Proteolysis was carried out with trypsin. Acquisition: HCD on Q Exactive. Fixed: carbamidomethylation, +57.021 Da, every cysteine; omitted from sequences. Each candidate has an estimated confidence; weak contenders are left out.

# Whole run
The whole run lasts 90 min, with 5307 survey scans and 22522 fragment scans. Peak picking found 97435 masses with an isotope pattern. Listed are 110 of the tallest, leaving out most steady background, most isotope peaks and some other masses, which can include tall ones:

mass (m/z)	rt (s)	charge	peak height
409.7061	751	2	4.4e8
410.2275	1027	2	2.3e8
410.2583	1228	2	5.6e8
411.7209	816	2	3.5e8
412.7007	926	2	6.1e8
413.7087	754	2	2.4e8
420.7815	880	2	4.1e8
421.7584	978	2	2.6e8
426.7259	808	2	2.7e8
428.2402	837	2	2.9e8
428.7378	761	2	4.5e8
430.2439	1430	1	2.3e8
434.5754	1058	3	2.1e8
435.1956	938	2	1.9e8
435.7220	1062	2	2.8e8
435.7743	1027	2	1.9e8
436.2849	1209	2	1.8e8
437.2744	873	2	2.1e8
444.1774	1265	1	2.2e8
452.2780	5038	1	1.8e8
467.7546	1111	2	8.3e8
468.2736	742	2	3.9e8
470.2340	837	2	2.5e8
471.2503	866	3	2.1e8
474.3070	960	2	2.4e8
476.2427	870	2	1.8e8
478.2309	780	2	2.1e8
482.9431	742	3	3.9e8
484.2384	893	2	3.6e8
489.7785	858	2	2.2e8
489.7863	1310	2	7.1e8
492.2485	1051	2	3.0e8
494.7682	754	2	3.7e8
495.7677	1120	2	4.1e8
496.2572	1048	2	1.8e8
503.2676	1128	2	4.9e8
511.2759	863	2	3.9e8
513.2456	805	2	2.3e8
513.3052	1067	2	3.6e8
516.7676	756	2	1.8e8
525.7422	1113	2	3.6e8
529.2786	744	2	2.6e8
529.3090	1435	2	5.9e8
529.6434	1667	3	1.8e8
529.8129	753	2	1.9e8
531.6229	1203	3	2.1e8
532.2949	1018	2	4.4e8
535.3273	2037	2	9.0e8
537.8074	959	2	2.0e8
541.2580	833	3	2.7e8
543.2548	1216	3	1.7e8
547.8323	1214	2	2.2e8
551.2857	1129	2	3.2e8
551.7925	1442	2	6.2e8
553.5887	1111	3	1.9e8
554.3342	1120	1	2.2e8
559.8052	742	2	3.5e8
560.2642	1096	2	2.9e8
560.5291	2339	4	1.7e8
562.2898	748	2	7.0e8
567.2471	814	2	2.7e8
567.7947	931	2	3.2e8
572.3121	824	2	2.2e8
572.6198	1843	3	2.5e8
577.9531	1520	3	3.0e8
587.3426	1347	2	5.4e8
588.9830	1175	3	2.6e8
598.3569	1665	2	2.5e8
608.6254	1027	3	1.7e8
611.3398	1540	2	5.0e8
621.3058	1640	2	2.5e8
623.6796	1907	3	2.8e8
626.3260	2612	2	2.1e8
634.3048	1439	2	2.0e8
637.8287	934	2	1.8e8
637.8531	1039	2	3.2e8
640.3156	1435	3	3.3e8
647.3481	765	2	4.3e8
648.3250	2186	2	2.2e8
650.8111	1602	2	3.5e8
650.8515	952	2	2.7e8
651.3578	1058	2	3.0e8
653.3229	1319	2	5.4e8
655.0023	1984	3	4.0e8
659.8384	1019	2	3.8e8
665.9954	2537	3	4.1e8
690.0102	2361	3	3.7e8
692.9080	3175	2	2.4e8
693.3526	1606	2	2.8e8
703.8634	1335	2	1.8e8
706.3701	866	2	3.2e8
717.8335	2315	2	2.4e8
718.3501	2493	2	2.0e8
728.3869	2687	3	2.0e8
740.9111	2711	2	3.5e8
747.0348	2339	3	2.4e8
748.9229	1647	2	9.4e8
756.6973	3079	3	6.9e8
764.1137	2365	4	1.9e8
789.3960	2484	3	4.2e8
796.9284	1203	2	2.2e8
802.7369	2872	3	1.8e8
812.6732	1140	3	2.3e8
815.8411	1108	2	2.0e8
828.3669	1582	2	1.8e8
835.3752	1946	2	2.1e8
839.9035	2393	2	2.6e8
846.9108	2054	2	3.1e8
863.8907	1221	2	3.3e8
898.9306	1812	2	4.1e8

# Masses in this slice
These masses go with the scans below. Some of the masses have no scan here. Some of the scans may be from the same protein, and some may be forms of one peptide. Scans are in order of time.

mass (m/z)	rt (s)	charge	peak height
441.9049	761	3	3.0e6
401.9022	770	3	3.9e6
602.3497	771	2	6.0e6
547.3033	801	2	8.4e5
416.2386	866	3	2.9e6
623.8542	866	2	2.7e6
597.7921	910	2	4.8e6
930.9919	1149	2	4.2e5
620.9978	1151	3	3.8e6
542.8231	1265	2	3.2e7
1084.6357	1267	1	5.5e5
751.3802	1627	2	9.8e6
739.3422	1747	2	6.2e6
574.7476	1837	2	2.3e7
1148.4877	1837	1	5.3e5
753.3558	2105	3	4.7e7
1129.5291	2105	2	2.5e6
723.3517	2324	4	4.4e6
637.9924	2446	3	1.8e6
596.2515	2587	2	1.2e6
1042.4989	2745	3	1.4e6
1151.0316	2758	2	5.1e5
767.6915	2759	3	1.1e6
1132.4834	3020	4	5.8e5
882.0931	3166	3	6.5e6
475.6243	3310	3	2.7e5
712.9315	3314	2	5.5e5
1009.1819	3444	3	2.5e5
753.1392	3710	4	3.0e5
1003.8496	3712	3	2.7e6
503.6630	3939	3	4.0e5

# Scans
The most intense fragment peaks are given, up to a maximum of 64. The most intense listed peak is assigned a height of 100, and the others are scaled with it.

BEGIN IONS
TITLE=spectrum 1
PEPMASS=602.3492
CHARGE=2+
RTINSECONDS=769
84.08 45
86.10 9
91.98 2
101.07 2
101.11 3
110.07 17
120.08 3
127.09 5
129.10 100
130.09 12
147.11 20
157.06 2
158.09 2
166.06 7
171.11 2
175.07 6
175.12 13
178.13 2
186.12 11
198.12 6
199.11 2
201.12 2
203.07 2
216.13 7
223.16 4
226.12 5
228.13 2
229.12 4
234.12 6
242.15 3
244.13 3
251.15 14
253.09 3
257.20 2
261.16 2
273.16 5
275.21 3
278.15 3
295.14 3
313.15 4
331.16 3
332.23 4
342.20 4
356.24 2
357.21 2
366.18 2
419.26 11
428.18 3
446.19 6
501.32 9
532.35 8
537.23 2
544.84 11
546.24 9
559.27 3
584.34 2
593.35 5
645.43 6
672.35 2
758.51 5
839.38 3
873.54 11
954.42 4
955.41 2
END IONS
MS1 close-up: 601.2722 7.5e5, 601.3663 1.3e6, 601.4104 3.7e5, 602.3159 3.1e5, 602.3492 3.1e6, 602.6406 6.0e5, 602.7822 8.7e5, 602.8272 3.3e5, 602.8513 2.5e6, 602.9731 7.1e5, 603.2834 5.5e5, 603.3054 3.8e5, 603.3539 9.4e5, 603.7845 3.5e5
First choice: DSKDLLLSGKK (0.90)
Annotated peaks: [(84.08, "immonium K-NH3"), (86.10, "immonium L/I"), (101.11, "immonium K"), (129.10, "y1-H2O"), (130.09, "y1-NH3"), (147.11, "y1"), (175.07, "a2"), (203.07, "b2"), (257.20, "y2-H2O"), (273.16, "internal-SGK"), (275.21, "y2"), (313.15, "b3-H2O"), (331.16, "b3"), (332.23, "y3"), (342.20, "internal-DLL"), (357.21, "internal-KDL"), (419.26, "y4"), (428.18, "b4-H2O"), (446.19, "b4"), (501.32, "y9 2+"), (532.35, "y5"), (544.84, "y10 2+"), (559.27, "b5"), (593.35, "p-H2O 2+"), (645.43, "y6"), (672.35, "b6"), (758.51, "y7"), (873.54, "y8")]

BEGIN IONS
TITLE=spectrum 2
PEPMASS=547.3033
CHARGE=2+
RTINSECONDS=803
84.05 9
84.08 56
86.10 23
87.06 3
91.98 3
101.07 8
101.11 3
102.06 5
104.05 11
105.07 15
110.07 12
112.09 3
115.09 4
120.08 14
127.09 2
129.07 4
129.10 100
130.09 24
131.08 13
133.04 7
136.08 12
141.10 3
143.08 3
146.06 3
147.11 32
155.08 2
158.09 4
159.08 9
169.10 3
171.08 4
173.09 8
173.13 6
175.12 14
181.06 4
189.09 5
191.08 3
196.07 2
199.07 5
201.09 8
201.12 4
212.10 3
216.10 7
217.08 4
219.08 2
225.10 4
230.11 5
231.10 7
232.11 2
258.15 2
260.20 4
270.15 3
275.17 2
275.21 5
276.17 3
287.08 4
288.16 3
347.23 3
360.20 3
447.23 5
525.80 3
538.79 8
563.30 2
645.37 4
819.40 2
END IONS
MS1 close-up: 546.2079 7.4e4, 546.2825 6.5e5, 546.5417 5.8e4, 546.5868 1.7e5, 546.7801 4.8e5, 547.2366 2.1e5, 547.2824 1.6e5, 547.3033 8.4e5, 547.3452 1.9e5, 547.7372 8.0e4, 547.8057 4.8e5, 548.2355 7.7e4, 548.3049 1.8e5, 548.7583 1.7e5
First choice: unknown

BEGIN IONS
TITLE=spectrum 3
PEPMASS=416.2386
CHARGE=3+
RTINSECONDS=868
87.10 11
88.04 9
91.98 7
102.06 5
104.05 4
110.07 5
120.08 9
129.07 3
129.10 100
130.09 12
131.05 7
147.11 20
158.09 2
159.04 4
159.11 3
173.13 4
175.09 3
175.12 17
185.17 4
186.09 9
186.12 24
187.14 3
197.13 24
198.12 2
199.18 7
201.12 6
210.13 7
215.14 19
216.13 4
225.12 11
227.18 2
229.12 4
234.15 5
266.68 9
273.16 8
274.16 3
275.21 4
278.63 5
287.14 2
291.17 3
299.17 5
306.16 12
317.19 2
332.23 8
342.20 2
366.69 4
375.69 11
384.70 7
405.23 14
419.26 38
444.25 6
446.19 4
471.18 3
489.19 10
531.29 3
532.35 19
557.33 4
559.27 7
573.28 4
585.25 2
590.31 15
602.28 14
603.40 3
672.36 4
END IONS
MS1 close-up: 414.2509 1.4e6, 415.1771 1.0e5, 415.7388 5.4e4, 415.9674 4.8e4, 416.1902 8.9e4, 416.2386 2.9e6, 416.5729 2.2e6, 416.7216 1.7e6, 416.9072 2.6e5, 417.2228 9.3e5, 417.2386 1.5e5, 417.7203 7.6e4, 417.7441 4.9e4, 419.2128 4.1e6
Relative to scan 1, the neutral mass is about 43.01 Da heavier. Recurring here: that scan's y1, y2, y3, y4 and y5. Moved by the same mass: that scan's b4 to 489.19, b5 to 602.28.
First choice: [+43.0058]-DSKDLLLSGKK (0.85)
Annotated peaks: [(88.04, "immonium D"), (129.10, "y1-H2O"), (130.09, "y1-NH3"), (131.05, "a1"), (147.11, "y1"), (159.04, "b1"), (210.13, "y4 2+"), (266.68, "y5 2+"), (273.16, "internal-SGK"), (275.21, "y2"), (332.23, "y3"), (342.20, "internal-DLL"), (419.26, "y4"), (444.25, "internal-SKDL"), (471.18, "b4-H2O"), (489.19, "b4"), (532.35, "y5"), (585.25, "b5-NH3"), (602.28, "b5")]

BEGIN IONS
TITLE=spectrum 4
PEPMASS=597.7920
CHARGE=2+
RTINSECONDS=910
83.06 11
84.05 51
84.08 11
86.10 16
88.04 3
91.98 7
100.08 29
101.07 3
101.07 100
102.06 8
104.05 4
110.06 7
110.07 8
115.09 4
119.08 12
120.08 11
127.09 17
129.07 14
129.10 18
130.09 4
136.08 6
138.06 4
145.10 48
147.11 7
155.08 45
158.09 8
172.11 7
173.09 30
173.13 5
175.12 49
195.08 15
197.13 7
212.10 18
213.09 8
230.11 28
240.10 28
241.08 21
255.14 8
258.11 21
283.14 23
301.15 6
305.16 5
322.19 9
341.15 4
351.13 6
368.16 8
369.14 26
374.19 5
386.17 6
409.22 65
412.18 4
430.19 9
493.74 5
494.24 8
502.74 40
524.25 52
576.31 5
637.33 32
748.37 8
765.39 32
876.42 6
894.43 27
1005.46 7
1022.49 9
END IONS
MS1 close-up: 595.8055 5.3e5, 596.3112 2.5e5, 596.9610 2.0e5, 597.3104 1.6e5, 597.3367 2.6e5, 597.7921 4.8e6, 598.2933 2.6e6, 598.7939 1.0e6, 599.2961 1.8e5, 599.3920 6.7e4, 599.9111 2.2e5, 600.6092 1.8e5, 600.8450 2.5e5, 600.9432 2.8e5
First choice: ATQEQIDSFR (0.99)
Annotated peaks: [(84.05, "immonium E-H2O"), (86.10, "immonium L/I"), (88.04, "immonium D"), (101.07, "immonium Q"), (102.06, "immonium E"), (120.08, "immonium F"), (145.10, "a2"), (155.08, "b2-H2O"), (158.09, "y1-NH3"), (173.09, "b2"), (175.12, "y1"), (212.10, "internal-TQ-H2O"), (230.11, "internal-TQ"), (240.10, "internal-QE-H2O"), (258.11, "internal-QE"), (283.14, "b3-H2O"), (301.15, "b3"), (305.16, "y2-NH3"), (322.19, "y2"), (368.16, "internal-QEQ-H2O"), (374.19, "y6-H2O 2+"), (386.17, "internal-QEQ"), (409.22, "y3"), (412.18, "b4-H2O"), (430.19, "b4"), (502.74, "y8-H2O 2+"), (524.25, "y4"), (637.33, "y5"), (748.37, "y6-NH3"), (765.39, "y6"), (876.42, "y7-H2O"), (894.43, "y7"), (1005.46, "y8-NH3"), (1022.49, "y8")]

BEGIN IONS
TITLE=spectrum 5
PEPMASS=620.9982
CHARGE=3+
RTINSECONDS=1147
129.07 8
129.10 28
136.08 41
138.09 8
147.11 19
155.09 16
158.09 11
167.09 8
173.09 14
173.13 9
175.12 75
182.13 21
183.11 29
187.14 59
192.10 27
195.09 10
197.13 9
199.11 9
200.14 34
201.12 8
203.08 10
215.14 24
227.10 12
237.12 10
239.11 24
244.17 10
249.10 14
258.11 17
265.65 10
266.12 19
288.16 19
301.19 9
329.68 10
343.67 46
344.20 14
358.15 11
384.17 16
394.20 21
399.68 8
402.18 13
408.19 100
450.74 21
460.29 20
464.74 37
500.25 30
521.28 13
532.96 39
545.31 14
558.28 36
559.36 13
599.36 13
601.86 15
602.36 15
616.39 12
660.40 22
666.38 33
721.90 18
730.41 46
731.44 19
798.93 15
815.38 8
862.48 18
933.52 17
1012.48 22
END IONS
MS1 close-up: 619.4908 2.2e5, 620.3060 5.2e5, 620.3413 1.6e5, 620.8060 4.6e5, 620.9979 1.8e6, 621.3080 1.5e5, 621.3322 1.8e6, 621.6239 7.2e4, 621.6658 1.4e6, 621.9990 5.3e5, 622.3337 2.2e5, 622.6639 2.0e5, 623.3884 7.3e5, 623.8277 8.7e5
First choice: YTHQEIAMATVTALRR (0.90)
Annotated peaks: [(136.08, "immonium Y"), (158.09, "y1-NH3"), (175.12, "y1"), (237.12, "a2"), (384.17, "b3-H2O"), (402.18, "b3"), (532.96, "y14 3+"), (545.31, "y10 2+"), (599.36, "y5-NH3"), (601.86, "y11 2+"), (602.36, "y11 2+ isotope"), (616.39, "y5"), (666.38, "y12 2+"), (721.90, "y13-NH3 2+"), (730.41, "y13 2+"), (798.93, "y14 2+")]

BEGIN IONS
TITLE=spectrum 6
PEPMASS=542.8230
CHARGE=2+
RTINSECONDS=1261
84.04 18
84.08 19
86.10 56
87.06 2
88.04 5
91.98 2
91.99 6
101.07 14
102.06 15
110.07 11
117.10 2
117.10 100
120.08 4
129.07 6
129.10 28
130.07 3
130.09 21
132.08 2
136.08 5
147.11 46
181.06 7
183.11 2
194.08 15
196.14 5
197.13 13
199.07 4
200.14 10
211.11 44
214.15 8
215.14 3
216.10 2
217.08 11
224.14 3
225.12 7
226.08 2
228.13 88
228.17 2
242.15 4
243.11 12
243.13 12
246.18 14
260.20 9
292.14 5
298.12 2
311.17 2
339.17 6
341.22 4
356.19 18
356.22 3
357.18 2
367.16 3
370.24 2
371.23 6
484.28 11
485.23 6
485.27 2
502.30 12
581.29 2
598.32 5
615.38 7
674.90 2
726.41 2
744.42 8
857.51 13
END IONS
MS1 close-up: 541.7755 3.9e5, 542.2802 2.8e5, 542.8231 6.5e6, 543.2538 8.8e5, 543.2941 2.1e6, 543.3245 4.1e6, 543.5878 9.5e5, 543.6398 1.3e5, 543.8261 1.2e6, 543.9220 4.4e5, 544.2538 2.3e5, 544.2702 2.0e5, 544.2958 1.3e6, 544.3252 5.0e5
First choice: VQLELNQIK (0.99)
Annotated peaks: [(84.04, "immonium E-H2O"), (84.08, "immonium K-NH3"), (86.10, "immonium L/I"), (87.06, "immonium N"), (101.07, "immonium Q"), (102.06, "immonium E"), (129.10, "y1-H2O"), (130.09, "y1-NH3"), (147.11, "y1"), (200.14, "a2"), (211.11, "b2-NH3"), (214.15, "internal-QL-CO"), (215.14, "internal-LE-CO"), (225.12, "internal-LE-H2O"), (228.13, "b2"), (242.15, "internal-QL"), (243.11, "internal-NQ"), (243.13, "internal-LE"), (260.20, "y2"), (339.17, "internal-ELN-H2O"), (341.22, "b3"), (356.19, "internal-LNQ"), (356.22, "internal-LEL"), (357.18, "internal-ELN"), (370.24, "y3-H2O"), (371.23, "y3-NH3"), (484.28, "y8-H2O 2+"), (485.23, "internal-ELNQ"), (485.27, "y4-NH3"), (502.30, "y4"), (615.38, "y5"), (726.41, "y6-H2O"), (744.42, "y6"), (857.51, "y7")]

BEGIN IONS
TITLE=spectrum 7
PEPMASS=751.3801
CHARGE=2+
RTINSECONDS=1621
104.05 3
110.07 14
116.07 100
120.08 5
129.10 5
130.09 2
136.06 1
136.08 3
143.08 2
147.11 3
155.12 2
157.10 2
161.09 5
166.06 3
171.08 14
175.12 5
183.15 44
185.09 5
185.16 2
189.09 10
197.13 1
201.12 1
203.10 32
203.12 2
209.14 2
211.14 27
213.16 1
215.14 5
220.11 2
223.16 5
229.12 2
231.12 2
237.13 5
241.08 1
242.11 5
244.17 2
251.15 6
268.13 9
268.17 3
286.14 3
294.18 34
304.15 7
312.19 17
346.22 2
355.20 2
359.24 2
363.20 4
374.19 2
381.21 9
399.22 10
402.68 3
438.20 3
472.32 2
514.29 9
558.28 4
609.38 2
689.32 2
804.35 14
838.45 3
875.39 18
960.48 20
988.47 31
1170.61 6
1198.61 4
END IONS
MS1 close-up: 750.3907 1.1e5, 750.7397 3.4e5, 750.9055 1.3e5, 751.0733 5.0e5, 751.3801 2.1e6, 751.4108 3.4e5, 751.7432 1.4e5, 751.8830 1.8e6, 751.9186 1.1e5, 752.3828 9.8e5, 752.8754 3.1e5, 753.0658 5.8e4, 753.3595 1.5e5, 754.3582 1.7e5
First choice: RICQMDAIPITSP (0.99)
Annotated peaks: [(104.05, "immonium M"), (116.07, "y1"), (161.09, "internal-TS-CO"), (171.08, "internal-TS-H2O"), (183.15, "internal-IP-CO"), (185.09, "y2-H2O"), (189.09, "internal-TS"), (197.13, "internal-IT-H2O"), (203.10, "y2"), (211.14, "internal-IP"), (215.14, "internal-IT"), (286.14, "y3-H2O"), (294.18, "internal-PIT-H2O"), (304.15, "y3"), (312.19, "internal-PIT"), (399.22, "y4-H2O"), (402.68, "b6 2+"), (438.20, "b7 2+"), (514.29, "y5"), (558.28, "b4"), (689.32, "b5"), (804.35, "b6"), (875.39, "b7"), (960.48, "a8"), (988.47, "b8"), (1170.61, "a10"), (1198.61, "b10")]

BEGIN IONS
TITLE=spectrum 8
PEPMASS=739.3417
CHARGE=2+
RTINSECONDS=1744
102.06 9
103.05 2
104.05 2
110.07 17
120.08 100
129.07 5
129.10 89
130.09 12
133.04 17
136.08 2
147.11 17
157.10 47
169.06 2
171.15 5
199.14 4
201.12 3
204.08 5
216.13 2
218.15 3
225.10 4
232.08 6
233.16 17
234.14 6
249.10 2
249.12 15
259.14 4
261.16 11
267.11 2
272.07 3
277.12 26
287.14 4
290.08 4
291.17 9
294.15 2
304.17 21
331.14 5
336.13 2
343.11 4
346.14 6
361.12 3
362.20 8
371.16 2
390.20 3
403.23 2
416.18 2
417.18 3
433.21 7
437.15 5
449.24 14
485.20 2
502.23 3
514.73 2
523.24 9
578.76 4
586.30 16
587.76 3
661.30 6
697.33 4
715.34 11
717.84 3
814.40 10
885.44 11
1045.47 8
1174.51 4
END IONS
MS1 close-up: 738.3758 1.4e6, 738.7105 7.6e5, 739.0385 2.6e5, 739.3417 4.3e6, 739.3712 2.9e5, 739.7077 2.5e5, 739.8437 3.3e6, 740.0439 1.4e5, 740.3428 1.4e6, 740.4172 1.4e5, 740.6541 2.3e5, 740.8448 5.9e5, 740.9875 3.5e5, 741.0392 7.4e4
First choice: [+43.0058]-IFECAVEHSAGSK (0.90)
Annotated peaks: [(102.06, "immonium E"), (110.07, "immonium H"), (120.08, "immonium F"), (129.07, "internal-AG"), (129.10, "a1"), (130.09, "y1-NH3"), (133.04, "immonium C(cam)"), (147.11, "y1"), (157.10, "b1"), (204.08, "internal-CA-CO"), (216.13, "y2-H2O"), (225.10, "internal-HS"), (232.08, "internal-CA"), (234.14, "y2"), (249.10, "internal-EH-H2O"), (249.12, "internal-FE-CO"), (267.11, "internal-EH"), (272.07, "internal-EC-H2O"), (277.12, "internal-FE"), (290.08, "internal-EC"), (291.17, "y3"), (304.17, "b2"), (331.14, "internal-CAV"), (343.11, "internal-ECA-H2O"), (361.12, "internal-ECA"), (362.20, "y4"), (433.21, "b3"), (437.15, "internal-FEC"), (449.24, "y5"), (514.73, "y10-NH3 2+"), (523.24, "y10 2+"), (578.76, "y11-H2O 2+"), (586.30, "y6"), (587.76, "y11 2+"), (661.30, "y12 2+"), (697.33, "y7-H2O"), (715.34, "y7"), (814.40, "y8"), (885.44, "y9"), (1045.47, "y10"), (1174.51, "y11")]

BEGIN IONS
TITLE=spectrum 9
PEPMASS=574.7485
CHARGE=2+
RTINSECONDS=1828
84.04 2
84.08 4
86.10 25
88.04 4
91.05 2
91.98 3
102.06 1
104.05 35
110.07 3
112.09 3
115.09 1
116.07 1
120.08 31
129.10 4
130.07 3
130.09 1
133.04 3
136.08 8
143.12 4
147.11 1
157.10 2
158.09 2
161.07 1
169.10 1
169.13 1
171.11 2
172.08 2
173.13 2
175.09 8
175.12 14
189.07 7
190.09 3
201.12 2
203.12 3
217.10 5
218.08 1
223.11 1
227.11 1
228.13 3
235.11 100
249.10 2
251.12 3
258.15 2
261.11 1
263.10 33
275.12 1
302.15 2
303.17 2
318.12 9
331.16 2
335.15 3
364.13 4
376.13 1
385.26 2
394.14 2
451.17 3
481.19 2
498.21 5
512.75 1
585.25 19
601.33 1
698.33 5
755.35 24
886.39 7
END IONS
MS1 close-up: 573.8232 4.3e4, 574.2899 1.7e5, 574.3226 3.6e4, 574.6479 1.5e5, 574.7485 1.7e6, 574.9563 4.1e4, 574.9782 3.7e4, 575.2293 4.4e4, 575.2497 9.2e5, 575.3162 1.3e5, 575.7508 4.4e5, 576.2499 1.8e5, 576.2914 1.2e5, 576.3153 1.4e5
First choice: DFMGLSYCR (0.99)
Annotated peaks: [(86.10, "immonium L/I"), (88.04, "a1"), (104.05, "immonium M"), (112.09, "immonium R-NH3"), (120.08, "immonium F"), (133.04, "immonium C(cam)"), (136.08, "immonium Y"), (143.12, "internal-GL-CO"), (158.09, "y1-NH3"), (161.07, "internal-MG-CO"), (171.11, "internal-GL"), (173.13, "internal-LS-CO"), (175.12, "y1"), (189.07, "internal-MG"), (201.12, "internal-LS"), (235.11, "a2"), (258.15, "internal-GLS"), (263.10, "b2"), (302.15, "internal-MGL"), (318.12, "y2-NH3"), (335.15, "y2"), (376.13, "b3-H2O"), (394.14, "b3"), (451.17, "b4"), (481.19, "y3-NH3"), (498.21, "y3"), (585.25, "y4"), (698.33, "y5"), (755.35, "y6"), (886.39, "y7")]

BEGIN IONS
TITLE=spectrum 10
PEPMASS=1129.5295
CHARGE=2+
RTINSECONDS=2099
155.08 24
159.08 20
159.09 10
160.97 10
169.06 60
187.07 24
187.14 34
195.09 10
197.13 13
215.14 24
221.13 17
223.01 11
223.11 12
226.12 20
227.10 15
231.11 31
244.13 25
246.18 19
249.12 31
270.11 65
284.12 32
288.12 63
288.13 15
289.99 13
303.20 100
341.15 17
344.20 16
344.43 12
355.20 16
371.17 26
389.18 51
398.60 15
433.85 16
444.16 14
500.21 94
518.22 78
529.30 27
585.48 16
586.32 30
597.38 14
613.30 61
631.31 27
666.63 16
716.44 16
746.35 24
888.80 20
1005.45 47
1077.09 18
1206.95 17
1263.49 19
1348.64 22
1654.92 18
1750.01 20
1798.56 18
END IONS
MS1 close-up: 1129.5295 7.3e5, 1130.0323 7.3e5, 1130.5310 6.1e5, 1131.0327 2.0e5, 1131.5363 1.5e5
First choice: EGTFTLFDKVDAGMCGPEGVK (0.90)
Annotated peaks: [(159.08, "a2"), (169.06, "b2-H2O"), (187.07, "b2"), (246.18, "y2"), (270.11, "b3-H2O"), (284.12, "internal-GPE"), (288.12, "b3"), (303.20, "y3"), (341.15, "internal-GPEG"), (444.16, "internal-CGPE"), (518.22, "b5-H2O"), (529.30, "y5"), (586.32, "y6"), (631.31, "b6-H2O"), (746.35, "y7"), (1005.45, "y10")]

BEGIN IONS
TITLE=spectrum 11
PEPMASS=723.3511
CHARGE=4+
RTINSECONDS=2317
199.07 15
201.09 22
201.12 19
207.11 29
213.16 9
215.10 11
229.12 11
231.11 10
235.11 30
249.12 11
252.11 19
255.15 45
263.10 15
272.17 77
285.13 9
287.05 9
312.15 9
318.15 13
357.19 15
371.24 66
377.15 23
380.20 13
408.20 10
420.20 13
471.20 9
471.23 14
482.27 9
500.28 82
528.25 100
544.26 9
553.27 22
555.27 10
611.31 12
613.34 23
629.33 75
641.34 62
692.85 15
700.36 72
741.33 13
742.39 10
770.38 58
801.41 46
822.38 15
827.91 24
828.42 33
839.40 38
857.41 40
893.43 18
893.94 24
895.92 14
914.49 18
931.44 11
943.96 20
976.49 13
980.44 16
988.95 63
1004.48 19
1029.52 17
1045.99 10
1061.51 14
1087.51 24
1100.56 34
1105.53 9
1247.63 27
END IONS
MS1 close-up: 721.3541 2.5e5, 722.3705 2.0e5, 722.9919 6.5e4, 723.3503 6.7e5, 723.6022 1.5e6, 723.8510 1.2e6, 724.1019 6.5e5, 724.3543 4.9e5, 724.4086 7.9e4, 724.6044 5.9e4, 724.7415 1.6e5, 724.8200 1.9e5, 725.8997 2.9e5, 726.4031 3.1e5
First choice: RAENGLESFTMGVNHFADLTAEEVPR (0.99)
Annotated peaks: [(201.09, "internal-AE"), (201.12, "internal-DL-CO"), (207.11, "internal-SF-CO"), (229.12, "internal-DL"), (231.11, "internal-FT-H2O"), (235.11, "internal-SF"), (249.12, "internal-FT"), (252.11, "internal-NH"), (255.15, "y2-NH3"), (272.17, "y2"), (285.13, "internal-HF"), (357.19, "b3"), (371.24, "y3"), (408.20, "internal-GVNH"), (420.20, "b8-H2O 2+"), (471.20, "internal-HFAD"), (471.23, "b4"), (482.27, "y4-H2O"), (500.28, "y4"), (528.25, "b5"), (544.26, "b10-H2O 2+"), (553.27, "b10 2+"), (611.31, "y5-H2O"), (613.34, "a6"), (629.33, "y5"), (641.34, "b6"), (692.85, "y12 2+"), (700.36, "y6"), (770.38, "b7"), (801.41, "y7"), (822.38, "b15 2+"), (827.91, "y15 2+"), (828.42, "y15 2+ isotope"), (839.40, "b8-H2O"), (857.41, "b8"), (893.43, "y16 2+"), (893.94, "y16 2+ isotope"), (895.92, "b16 2+"), (914.49, "y8"), (931.44, "b17 2+"), (943.96, "y17 2+"), (976.49, "a9"), (980.44, "b18-NH3 2+"), (988.95, "b18 2+"), (1004.48, "b9"), (1029.52, "y9"), (1087.51, "b10-H2O"), (1100.56, "y10"), (1105.53, "b10"), (1247.63, "y11")]

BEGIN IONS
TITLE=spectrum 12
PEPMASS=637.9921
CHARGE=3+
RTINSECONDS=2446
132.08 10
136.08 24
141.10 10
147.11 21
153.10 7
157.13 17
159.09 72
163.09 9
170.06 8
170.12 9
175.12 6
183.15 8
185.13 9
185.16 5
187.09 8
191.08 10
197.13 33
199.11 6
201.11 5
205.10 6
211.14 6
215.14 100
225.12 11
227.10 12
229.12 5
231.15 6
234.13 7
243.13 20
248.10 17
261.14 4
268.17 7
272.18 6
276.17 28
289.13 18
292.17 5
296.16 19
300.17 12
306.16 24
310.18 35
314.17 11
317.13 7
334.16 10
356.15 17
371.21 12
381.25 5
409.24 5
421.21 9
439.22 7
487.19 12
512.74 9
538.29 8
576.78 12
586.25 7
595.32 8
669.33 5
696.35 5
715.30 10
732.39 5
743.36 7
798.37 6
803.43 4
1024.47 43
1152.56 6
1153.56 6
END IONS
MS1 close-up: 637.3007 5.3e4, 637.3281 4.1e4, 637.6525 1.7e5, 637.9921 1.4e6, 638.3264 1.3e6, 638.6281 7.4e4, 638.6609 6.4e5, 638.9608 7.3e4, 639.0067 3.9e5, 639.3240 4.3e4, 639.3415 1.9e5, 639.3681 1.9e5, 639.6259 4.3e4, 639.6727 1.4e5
First choice: EIALWFKPEEMVEYK (0.99)
Annotated peaks: [(136.08, "immonium Y"), (147.11, "y1"), (157.13, "internal-IA-CO"), (159.09, "immonium W"), (185.13, "internal-IA"), (199.11, "internal-PE-CO"), (215.14, "a2"), (225.12, "b2-H2O"), (227.10, "internal-PE"), (229.12, "internal-VE"), (243.13, "b2"), (272.18, "internal-LW-CO"), (276.17, "internal-FK"), (292.17, "y2-H2O"), (296.16, "b3-H2O"), (300.17, "internal-LW"), (306.16, "internal-WF-CO"), (310.18, "y2"), (314.17, "b3"), (334.16, "internal-WF"), (356.15, "internal-PEE"), (371.21, "internal-ALW"), (409.24, "b4-H2O"), (421.21, "y3-H2O"), (439.22, "y3"), (487.19, "internal-PEEM"), (512.74, "y8 2+"), (538.29, "y4"), (576.78, "y9 2+"), (586.25, "internal-PEEMV"), (595.32, "b5-H2O"), (669.33, "y5"), (715.30, "internal-PEEMVE"), (743.36, "y11 2+"), (798.37, "y6"), (1024.47, "y8"), (1152.56, "y9"), (1153.56, "y9 isotope")]

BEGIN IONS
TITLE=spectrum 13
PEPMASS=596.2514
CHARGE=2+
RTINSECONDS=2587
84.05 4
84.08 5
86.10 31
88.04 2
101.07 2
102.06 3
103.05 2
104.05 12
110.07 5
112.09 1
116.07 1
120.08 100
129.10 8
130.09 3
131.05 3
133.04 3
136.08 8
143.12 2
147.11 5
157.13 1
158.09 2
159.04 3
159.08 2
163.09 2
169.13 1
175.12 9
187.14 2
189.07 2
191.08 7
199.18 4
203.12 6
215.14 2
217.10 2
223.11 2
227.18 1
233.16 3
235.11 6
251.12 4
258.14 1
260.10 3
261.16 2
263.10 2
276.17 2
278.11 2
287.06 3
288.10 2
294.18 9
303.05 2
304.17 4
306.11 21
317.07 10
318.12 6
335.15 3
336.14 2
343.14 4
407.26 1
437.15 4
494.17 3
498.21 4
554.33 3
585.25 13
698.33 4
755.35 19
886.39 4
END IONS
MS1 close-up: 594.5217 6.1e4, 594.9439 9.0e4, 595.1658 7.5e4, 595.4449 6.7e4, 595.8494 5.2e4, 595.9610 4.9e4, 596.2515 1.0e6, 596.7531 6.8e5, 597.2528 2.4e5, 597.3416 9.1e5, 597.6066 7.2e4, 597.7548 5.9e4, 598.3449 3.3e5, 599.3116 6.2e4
Compared with scan 9, the neutral mass is about 43.01 Da heavier. Recurring here: that scan's y1, y2, y3, y4, y5, y6 and y7. Shifted by that mass: that scan's b2 to 306.11, b3 to 437.15, b4 to 494.17.
First choice: [+43.0058]-DFMGLSYCR (0.85)
Annotated peaks: [(86.10, "immonium L/I"), (88.04, "immonium D"), (104.05, "immonium M"), (112.09, "immonium R-NH3"), (120.08, "immonium F"), (131.05, "a1"), (133.04, "immonium C(cam)"), (136.08, "immonium Y"), (158.09, "y1-NH3"), (159.04, "b1"), (175.12, "y1"), (189.07, "internal-MG"), (258.14, "internal-GLS"), (278.11, "a2"), (288.10, "b2-H2O"), (306.11, "b2"), (318.12, "y2-NH3"), (335.15, "y2"), (336.14, "internal-FMG"), (437.15, "b3"), (494.17, "b4"), (498.21, "y3"), (585.25, "y4"), (698.33, "y5"), (755.35, "y6"), (886.39, "y7")]

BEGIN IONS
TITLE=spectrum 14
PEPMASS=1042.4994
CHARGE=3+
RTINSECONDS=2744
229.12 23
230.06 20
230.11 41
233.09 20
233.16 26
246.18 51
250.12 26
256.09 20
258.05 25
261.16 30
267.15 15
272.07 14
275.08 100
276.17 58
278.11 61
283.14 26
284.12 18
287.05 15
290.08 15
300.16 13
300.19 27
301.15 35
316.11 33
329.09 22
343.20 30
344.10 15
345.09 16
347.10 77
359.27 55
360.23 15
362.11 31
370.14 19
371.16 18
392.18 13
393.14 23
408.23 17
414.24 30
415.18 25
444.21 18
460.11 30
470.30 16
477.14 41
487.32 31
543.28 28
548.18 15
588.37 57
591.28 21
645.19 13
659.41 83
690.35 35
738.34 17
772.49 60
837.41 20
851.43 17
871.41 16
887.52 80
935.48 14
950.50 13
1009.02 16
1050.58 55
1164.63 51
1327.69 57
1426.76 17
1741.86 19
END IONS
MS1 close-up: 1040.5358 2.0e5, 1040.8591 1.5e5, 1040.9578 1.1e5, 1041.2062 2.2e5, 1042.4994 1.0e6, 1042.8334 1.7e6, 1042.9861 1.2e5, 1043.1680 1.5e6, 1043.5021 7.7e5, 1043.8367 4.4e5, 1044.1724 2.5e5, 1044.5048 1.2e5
First choice: GECNSDSVLFFKGEEVYNYDIATQLVK (0.99)
Annotated peaks: [(229.12, "internal-EV"), (230.11, "internal-TQ"), (233.16, "internal-LF-CO"), (246.18, "y2"), (250.12, "internal-YN-CO"), (261.16, "internal-LF"), (272.07, "internal-EC-H2O"), (275.08, "internal-CN"), (276.17, "internal-FK"), (278.11, "internal-YN"), (283.14, "internal-ATQ-H2O"), (290.08, "internal-EC"), (300.16, "internal-DIA"), (300.19, "internal-SVL"), (301.15, "internal-ATQ"), (316.11, "internal-GEE"), (329.09, "b3-H2O"), (343.20, "internal-TQL"), (344.10, "internal-CNS-H2O"), (347.10, "b3"), (359.27, "y3"), (360.23, "internal-VLF"), (362.11, "internal-CNS"), (392.18, "internal-EVY"), (393.14, "internal-NYD"), (408.23, "internal-LFF"), (414.24, "internal-IATQ"), (415.18, "internal-GEEV"), (444.21, "internal-KGEE"), (470.30, "y4-NH3"), (477.14, "internal-CNSD"), (487.32, "y4"), (548.18, "b5"), (588.37, "y5"), (645.19, "b6-H2O"), (659.41, "y6"), (772.49, "y7"), (887.52, "y8"), (935.48, "y16 2+"), (1009.02, "y17 2+"), (1050.58, "y9"), (1164.63, "y10"), (1327.69, "y11"), (1426.76, "y12"), (1741.86, "y15")]

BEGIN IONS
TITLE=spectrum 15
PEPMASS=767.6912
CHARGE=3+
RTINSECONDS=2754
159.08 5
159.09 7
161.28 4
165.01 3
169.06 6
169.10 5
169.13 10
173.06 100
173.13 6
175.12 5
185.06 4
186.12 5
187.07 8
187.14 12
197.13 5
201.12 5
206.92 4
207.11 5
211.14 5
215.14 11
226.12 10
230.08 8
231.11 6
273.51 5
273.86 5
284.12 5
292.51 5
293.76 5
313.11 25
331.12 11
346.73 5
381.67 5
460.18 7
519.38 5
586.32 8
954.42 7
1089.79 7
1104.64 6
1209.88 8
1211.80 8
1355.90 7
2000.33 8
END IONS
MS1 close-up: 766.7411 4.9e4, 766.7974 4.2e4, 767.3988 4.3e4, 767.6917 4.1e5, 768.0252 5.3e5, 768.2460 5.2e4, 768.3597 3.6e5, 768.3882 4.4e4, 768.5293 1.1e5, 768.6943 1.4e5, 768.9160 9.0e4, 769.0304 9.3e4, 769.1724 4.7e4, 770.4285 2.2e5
First choice: [+43.0058]-EGTFTLFDKVDAGMCGPEGVK (0.40)
Annotated peaks: [(159.08, "internal-GT"), (173.06, "b1"), (187.07, "internal-DA"), (187.14, "internal-TL-CO"), (197.13, "internal-TL-H2O"), (215.14, "internal-TL"), (230.08, "b2"), (284.12, "internal-GPE"), (313.11, "b3-H2O"), (331.12, "b3"), (460.18, "b4-H2O"), (586.32, "y6"), (954.42, "b8")]

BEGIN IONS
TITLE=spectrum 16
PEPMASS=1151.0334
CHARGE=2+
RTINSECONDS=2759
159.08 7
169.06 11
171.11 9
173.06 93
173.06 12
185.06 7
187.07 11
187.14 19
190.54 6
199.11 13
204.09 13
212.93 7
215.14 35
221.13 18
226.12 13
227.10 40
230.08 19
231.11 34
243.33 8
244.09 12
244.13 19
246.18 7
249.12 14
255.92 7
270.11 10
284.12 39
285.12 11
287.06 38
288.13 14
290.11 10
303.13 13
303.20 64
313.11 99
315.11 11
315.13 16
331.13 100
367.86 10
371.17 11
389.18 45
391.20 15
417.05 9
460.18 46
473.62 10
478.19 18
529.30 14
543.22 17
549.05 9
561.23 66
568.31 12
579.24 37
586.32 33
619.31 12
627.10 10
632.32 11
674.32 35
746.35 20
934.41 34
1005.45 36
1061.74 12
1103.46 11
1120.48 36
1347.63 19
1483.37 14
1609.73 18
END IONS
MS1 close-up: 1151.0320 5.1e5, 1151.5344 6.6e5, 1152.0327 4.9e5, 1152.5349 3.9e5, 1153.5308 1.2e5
Relative to scan 10, the neutral mass is about 43.01 Da heavier. The peaks in common include that scan's y2, y3, y5, y6, y7 and y10. Moved by the same mass: scan 10's b2 to 230.08, b3 to 331.13.
First choice: [+43.0058]-EGTFTLFDKVDAGMCGPEGVK (0.90)
Annotated peaks: [(159.08, "internal-GT"), (173.06, "b1"), (187.07, "internal-DA"), (187.14, "internal-TL-CO"), (199.11, "internal-PE-CO"), (215.14, "internal-TL"), (221.13, "internal-TF-CO"), (227.10, "internal-PE"), (230.08, "b2"), (231.11, "internal-TF-H2O"), (244.09, "internal-DAG"), (244.13, "internal-DK"), (246.18, "y2"), (249.12, "internal-TF"), (284.12, "internal-GPE"), (303.13, "a3"), (303.20, "y3"), (313.11, "b3-H2O"), (315.11, "internal-CGP"), (331.13, "b3"), (391.20, "internal-FDK"), (460.18, "b4-H2O"), (478.19, "b4"), (529.30, "y5"), (561.23, "b5-H2O"), (568.31, "y6-H2O"), (579.24, "b5"), (586.32, "y6"), (746.35, "y7"), (934.41, "y9"), (1005.45, "y10"), (1103.46, "y11-NH3"), (1120.48, "y11"), (1347.63, "y13"), (1609.73, "y15")]

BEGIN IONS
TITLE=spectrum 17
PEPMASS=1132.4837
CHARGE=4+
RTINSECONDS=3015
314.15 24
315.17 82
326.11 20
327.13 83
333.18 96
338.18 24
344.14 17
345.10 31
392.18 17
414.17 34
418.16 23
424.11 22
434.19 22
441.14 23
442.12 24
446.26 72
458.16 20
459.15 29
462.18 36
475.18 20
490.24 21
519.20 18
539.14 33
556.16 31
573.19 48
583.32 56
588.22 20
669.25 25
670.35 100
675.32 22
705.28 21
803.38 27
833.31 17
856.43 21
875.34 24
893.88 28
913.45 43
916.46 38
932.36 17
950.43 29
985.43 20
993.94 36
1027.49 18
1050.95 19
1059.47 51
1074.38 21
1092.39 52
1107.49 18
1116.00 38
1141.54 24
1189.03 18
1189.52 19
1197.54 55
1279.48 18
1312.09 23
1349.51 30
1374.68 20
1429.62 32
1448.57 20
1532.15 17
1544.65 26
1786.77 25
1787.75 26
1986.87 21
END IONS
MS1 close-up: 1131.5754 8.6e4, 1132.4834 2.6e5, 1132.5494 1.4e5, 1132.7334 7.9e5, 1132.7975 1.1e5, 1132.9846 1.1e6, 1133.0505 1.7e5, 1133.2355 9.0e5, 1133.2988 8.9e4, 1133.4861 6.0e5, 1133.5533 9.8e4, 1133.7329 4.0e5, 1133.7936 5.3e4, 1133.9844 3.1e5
First choice: YYSCGPFGCWAVNNNDDIYLMSLNQDCQNNGWSHIEGK (0.99)
Annotated peaks: [(315.17, "y3-H2O"), (327.13, "b2"), (333.18, "y3"), (338.18, "internal-SHI"), (344.14, "internal-DDI"), (345.10, "internal-NDD"), (392.18, "internal-DIY"), (414.17, "b3"), (418.16, "internal-CWA"), (446.26, "y4"), (458.16, "internal-NNND"), (459.15, "internal-NNDD"), (462.18, "internal-CGPF"), (475.18, "internal-GCWA"), (583.32, "y5"), (670.35, "y6"), (856.43, "y7"), (875.34, "b7"), (893.88, "y15 2+"), (913.45, "y8"), (932.36, "b8"), (950.43, "y16 2+"), (985.43, "y17-NH3 2+"), (993.94, "y17 2+"), (1027.49, "y9"), (1050.95, "y18-NH3 2+"), (1059.47, "y18 2+"), (1074.38, "b9-H2O"), (1092.39, "b9"), (1107.49, "y19-NH3 2+"), (1116.00, "y19 2+"), (1141.54, "y10"), (1189.03, "y20-NH3 2+"), (1197.54, "y20 2+"), (1349.51, "b11"), (1429.62, "y12"), (1448.57, "b12"), (1544.65, "y13"), (1786.77, "y15"), (1986.87, "y17")]

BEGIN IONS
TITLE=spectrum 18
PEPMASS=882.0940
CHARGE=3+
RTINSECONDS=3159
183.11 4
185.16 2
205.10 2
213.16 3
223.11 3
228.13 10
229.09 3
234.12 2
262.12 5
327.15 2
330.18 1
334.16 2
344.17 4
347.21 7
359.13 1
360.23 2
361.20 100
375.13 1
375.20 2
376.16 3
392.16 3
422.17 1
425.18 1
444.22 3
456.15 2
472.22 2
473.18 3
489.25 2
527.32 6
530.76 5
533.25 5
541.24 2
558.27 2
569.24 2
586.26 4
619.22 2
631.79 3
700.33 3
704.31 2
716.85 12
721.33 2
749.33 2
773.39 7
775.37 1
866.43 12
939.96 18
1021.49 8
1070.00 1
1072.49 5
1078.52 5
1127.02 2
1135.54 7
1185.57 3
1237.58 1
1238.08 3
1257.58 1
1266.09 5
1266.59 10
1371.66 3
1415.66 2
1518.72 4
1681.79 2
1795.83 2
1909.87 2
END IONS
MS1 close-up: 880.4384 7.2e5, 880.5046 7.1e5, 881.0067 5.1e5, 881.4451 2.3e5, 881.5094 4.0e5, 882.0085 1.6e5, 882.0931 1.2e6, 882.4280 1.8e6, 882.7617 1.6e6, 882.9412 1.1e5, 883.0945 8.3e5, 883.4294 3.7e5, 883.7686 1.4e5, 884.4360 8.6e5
First choice: IGGFNNYFWIGLSDRELEGDWR (0.99)
Annotated peaks: [(205.10, "internal-GF"), (228.13, "b3"), (229.09, "internal-NN"), (234.12, "internal-FN-CO"), (262.12, "internal-FN"), (334.16, "internal-FW"), (344.17, "y2-NH3"), (347.21, "a4"), (359.13, "internal-GDW"), (361.20, "y2"), (375.20, "b4"), (376.16, "internal-FNN"), (392.16, "internal-NNY"), (425.18, "internal-NYF"), (472.22, "b5-NH3"), (489.25, "b5"), (530.76, "y8 2+"), (533.25, "y4"), (586.26, "b6-NH3"), (631.79, "y10 2+"), (716.85, "y12 2+"), (749.33, "b7-NH3"), (773.39, "y13 2+"), (775.37, "y6"), (866.43, "y14 2+"), (939.96, "y15 2+"), (1021.49, "y16 2+"), (1070.00, "y17-NH3 2+"), (1078.52, "y17 2+"), (1127.02, "y18-NH3 2+"), (1135.54, "y18 2+"), (1237.58, "y20 2+"), (1238.08, "y20 2+ isotope"), (1257.58, "y21-NH3 2+"), (1266.09, "y21 2+"), (1266.59, "y21 2+ isotope"), (1415.66, "y12-NH3")]

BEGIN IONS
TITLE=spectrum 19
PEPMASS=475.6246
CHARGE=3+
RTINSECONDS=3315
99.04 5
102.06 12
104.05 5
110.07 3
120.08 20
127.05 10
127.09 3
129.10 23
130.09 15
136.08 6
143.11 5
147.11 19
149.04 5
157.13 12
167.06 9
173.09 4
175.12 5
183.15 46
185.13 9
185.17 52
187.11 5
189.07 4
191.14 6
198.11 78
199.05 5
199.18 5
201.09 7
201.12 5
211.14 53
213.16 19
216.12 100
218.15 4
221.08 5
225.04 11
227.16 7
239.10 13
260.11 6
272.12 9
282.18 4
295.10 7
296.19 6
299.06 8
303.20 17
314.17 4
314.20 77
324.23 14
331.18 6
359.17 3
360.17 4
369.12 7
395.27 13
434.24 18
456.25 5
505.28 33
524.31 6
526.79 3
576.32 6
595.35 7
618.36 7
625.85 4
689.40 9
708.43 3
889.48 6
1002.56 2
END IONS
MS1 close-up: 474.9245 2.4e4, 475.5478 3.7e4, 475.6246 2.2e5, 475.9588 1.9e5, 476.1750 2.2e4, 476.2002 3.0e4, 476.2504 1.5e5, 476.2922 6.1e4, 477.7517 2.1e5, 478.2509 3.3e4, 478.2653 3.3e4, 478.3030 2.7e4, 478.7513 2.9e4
First choice: LVPLIAEALAMGVK (0.99)
Annotated peaks: [(102.06, "immonium E"), (104.05, "immonium M"), (129.10, "y1-H2O"), (130.09, "y1-NH3"), (147.11, "y1"), (185.17, "a2"), (213.16, "b2"), (260.11, "internal-AMG"), (272.12, "internal-AEA"), (303.20, "y3"), (314.17, "internal-IAE"), (324.23, "internal-PLI"), (359.17, "internal-AMGV"), (395.27, "internal-PLIA"), (434.24, "y4"), (505.28, "y5"), (524.31, "internal-PLIAE"), (595.35, "internal-PLIAEA"), (618.36, "y6"), (689.40, "y7"), (889.48, "y9"), (1002.56, "y10")]

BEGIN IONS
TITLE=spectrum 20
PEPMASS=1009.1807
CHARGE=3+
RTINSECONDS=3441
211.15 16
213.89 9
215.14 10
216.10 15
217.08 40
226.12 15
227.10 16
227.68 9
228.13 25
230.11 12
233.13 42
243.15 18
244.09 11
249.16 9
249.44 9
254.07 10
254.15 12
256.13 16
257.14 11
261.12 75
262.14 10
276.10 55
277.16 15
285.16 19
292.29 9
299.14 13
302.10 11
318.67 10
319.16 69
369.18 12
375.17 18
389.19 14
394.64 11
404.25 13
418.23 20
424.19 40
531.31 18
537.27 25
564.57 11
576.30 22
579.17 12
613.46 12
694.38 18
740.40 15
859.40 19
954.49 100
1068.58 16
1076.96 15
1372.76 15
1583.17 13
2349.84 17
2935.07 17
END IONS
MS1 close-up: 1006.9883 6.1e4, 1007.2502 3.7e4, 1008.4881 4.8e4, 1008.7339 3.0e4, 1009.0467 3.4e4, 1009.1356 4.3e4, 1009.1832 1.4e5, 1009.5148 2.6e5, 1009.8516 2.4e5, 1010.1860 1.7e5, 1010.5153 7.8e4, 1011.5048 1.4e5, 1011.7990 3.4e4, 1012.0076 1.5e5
First choice: NLM[+15.9949]QIDAGLGQVVATDTSQIPYYLVGDK (0.90)
Annotated peaks: [(228.13, "b2"), (244.09, "internal-DAG"), (262.14, "y2"), (285.16, "internal-GQV"), (319.16, "y3"), (375.17, "b3"), (389.19, "internal-LM[+15.9949]Q"), (418.23, "y4"), (424.19, "internal-PYY"), (531.31, "y5"), (537.27, "internal-IPYY"), (694.38, "y6"), (859.40, "b8"), (954.49, "y8")]

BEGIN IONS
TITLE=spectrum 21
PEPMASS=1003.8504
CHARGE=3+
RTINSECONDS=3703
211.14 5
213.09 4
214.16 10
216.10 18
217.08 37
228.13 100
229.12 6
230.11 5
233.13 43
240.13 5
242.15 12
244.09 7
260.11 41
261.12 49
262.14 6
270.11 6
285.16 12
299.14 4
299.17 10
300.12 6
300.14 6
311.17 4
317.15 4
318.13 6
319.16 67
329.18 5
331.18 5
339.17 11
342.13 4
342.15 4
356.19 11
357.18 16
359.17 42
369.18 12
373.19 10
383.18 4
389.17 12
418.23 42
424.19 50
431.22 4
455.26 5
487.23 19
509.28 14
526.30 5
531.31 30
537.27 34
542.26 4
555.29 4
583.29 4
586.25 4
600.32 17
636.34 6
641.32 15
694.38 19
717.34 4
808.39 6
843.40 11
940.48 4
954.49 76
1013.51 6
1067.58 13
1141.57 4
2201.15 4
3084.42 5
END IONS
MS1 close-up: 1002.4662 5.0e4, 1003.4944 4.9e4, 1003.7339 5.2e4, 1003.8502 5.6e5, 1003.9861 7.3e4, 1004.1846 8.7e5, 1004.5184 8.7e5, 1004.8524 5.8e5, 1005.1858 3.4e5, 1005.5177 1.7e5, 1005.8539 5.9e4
Relative to scan 20, the neutral mass is about 15.99 Da lighter. Recurring here: that scan's b2, y2, y3, y4, y5, y6 and y8. Shifted by that mass: scan 20's b3 to 359.17, b8 to 843.40.
First choice: NLMQIDAGLGQVVATDTSQIPYYLVGDK (0.99)
Annotated peaks: [(211.14, "internal-IP"), (214.16, "internal-QI-CO"), (216.10, "internal-SQ"), (217.08, "internal-TD"), (228.13, "b2"), (229.12, "internal-ID"), (233.13, "internal-PY-CO"), (242.15, "internal-QI"), (244.09, "internal-DAG"), (260.11, "internal-MQ"), (261.12, "internal-PY"), (262.14, "y2"), (285.16, "internal-GQV"), (299.14, "internal-TSQ-H2O"), (299.17, "internal-LGQ"), (300.12, "internal-TDT-H2O"), (311.17, "internal-SQI-H2O"), (317.15, "internal-TSQ"), (318.13, "internal-TDT"), (319.16, "y3"), (329.18, "internal-SQI"), (331.18, "a3"), (342.15, "b3-NH3"), (356.19, "internal-GLGQ"), (357.18, "internal-QID"), (359.17, "b3"), (373.19, "internal-LMQ"), (389.17, "internal-ATDT"), (418.23, "y4"), (424.19, "internal-PYY"), (487.23, "b4"), (531.31, "y5"), (537.27, "internal-IPYY"), (583.29, "b5-NH3"), (600.32, "b5"), (636.34, "internal-PYYLV"), (694.38, "y6"), (843.40, "b8"), (954.49, "y8"), (1013.51, "b10"), (1067.58, "y9"), (1141.57, "b11")]

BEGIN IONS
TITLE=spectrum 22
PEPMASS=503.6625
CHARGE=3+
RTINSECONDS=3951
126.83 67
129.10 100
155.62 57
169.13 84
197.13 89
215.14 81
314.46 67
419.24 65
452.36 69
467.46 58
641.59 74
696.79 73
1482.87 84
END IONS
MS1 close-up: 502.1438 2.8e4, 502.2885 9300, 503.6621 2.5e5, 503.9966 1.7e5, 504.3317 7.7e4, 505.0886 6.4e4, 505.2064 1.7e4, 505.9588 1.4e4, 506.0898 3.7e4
First choice: no peptide assigned

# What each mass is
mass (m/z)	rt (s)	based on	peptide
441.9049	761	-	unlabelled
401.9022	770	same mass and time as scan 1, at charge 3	DSKDLLLSGKK
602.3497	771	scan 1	DSKDLLLSGKK
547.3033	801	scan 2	unlabelled
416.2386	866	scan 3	[+43.0058]-DSKDLLLSGKK
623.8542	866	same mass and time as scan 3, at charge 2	[+43.0058]-DSKDLLLSGKK
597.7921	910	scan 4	ATQEQIDSFR
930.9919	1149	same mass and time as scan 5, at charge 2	YTHQEIAMATVTALRR
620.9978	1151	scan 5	YTHQEIAMATVTALRR
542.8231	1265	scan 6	VQLELNQIK
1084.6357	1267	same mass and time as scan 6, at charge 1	VQLELNQIK
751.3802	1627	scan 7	RICQMDAIPITSP
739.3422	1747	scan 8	[+43.0058]-IFECAVEHSAGSK
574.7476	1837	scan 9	DFMGLSYCR
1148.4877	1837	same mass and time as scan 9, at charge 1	DFMGLSYCR
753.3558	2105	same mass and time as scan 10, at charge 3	EGTFTLFDKVDAGMCGPEGVK
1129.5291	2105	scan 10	EGTFTLFDKVDAGMCGPEGVK
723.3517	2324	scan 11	RAENGLESFTMGVNHFADLTAEEVPR
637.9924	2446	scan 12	EIALWFKPEEMVEYK
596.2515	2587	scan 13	[+43.0058]-DFMGLSYCR
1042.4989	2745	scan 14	GECNSDSVLFFKGEEVYNYDIATQLVK
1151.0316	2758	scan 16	[+43.0058]-EGTFTLFDKVDAGMCGPEGVK
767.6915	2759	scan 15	[+43.0058]-EGTFTLFDKVDAGMCGPEGVK (only a guess)
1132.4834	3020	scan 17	YYSCGPFGCWAVNNNDDIYLMSLNQDCQNNGWSHIEGK
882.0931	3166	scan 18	IGGFNNYFWIGLSDRELEGDWR
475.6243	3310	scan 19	LVPLIAEALAMGVK
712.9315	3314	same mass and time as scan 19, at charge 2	LVPLIAEALAMGVK
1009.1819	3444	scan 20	NLM[+15.9949]QIDAGLGQVVATDTSQIPYYLVGDK
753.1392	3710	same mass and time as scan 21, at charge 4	NLMQIDAGLGQVVATDTSQIPYYLVGDK
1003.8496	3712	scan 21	NLMQIDAGLGQVVATDTSQIPYYLVGDK
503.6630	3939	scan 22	unlabelled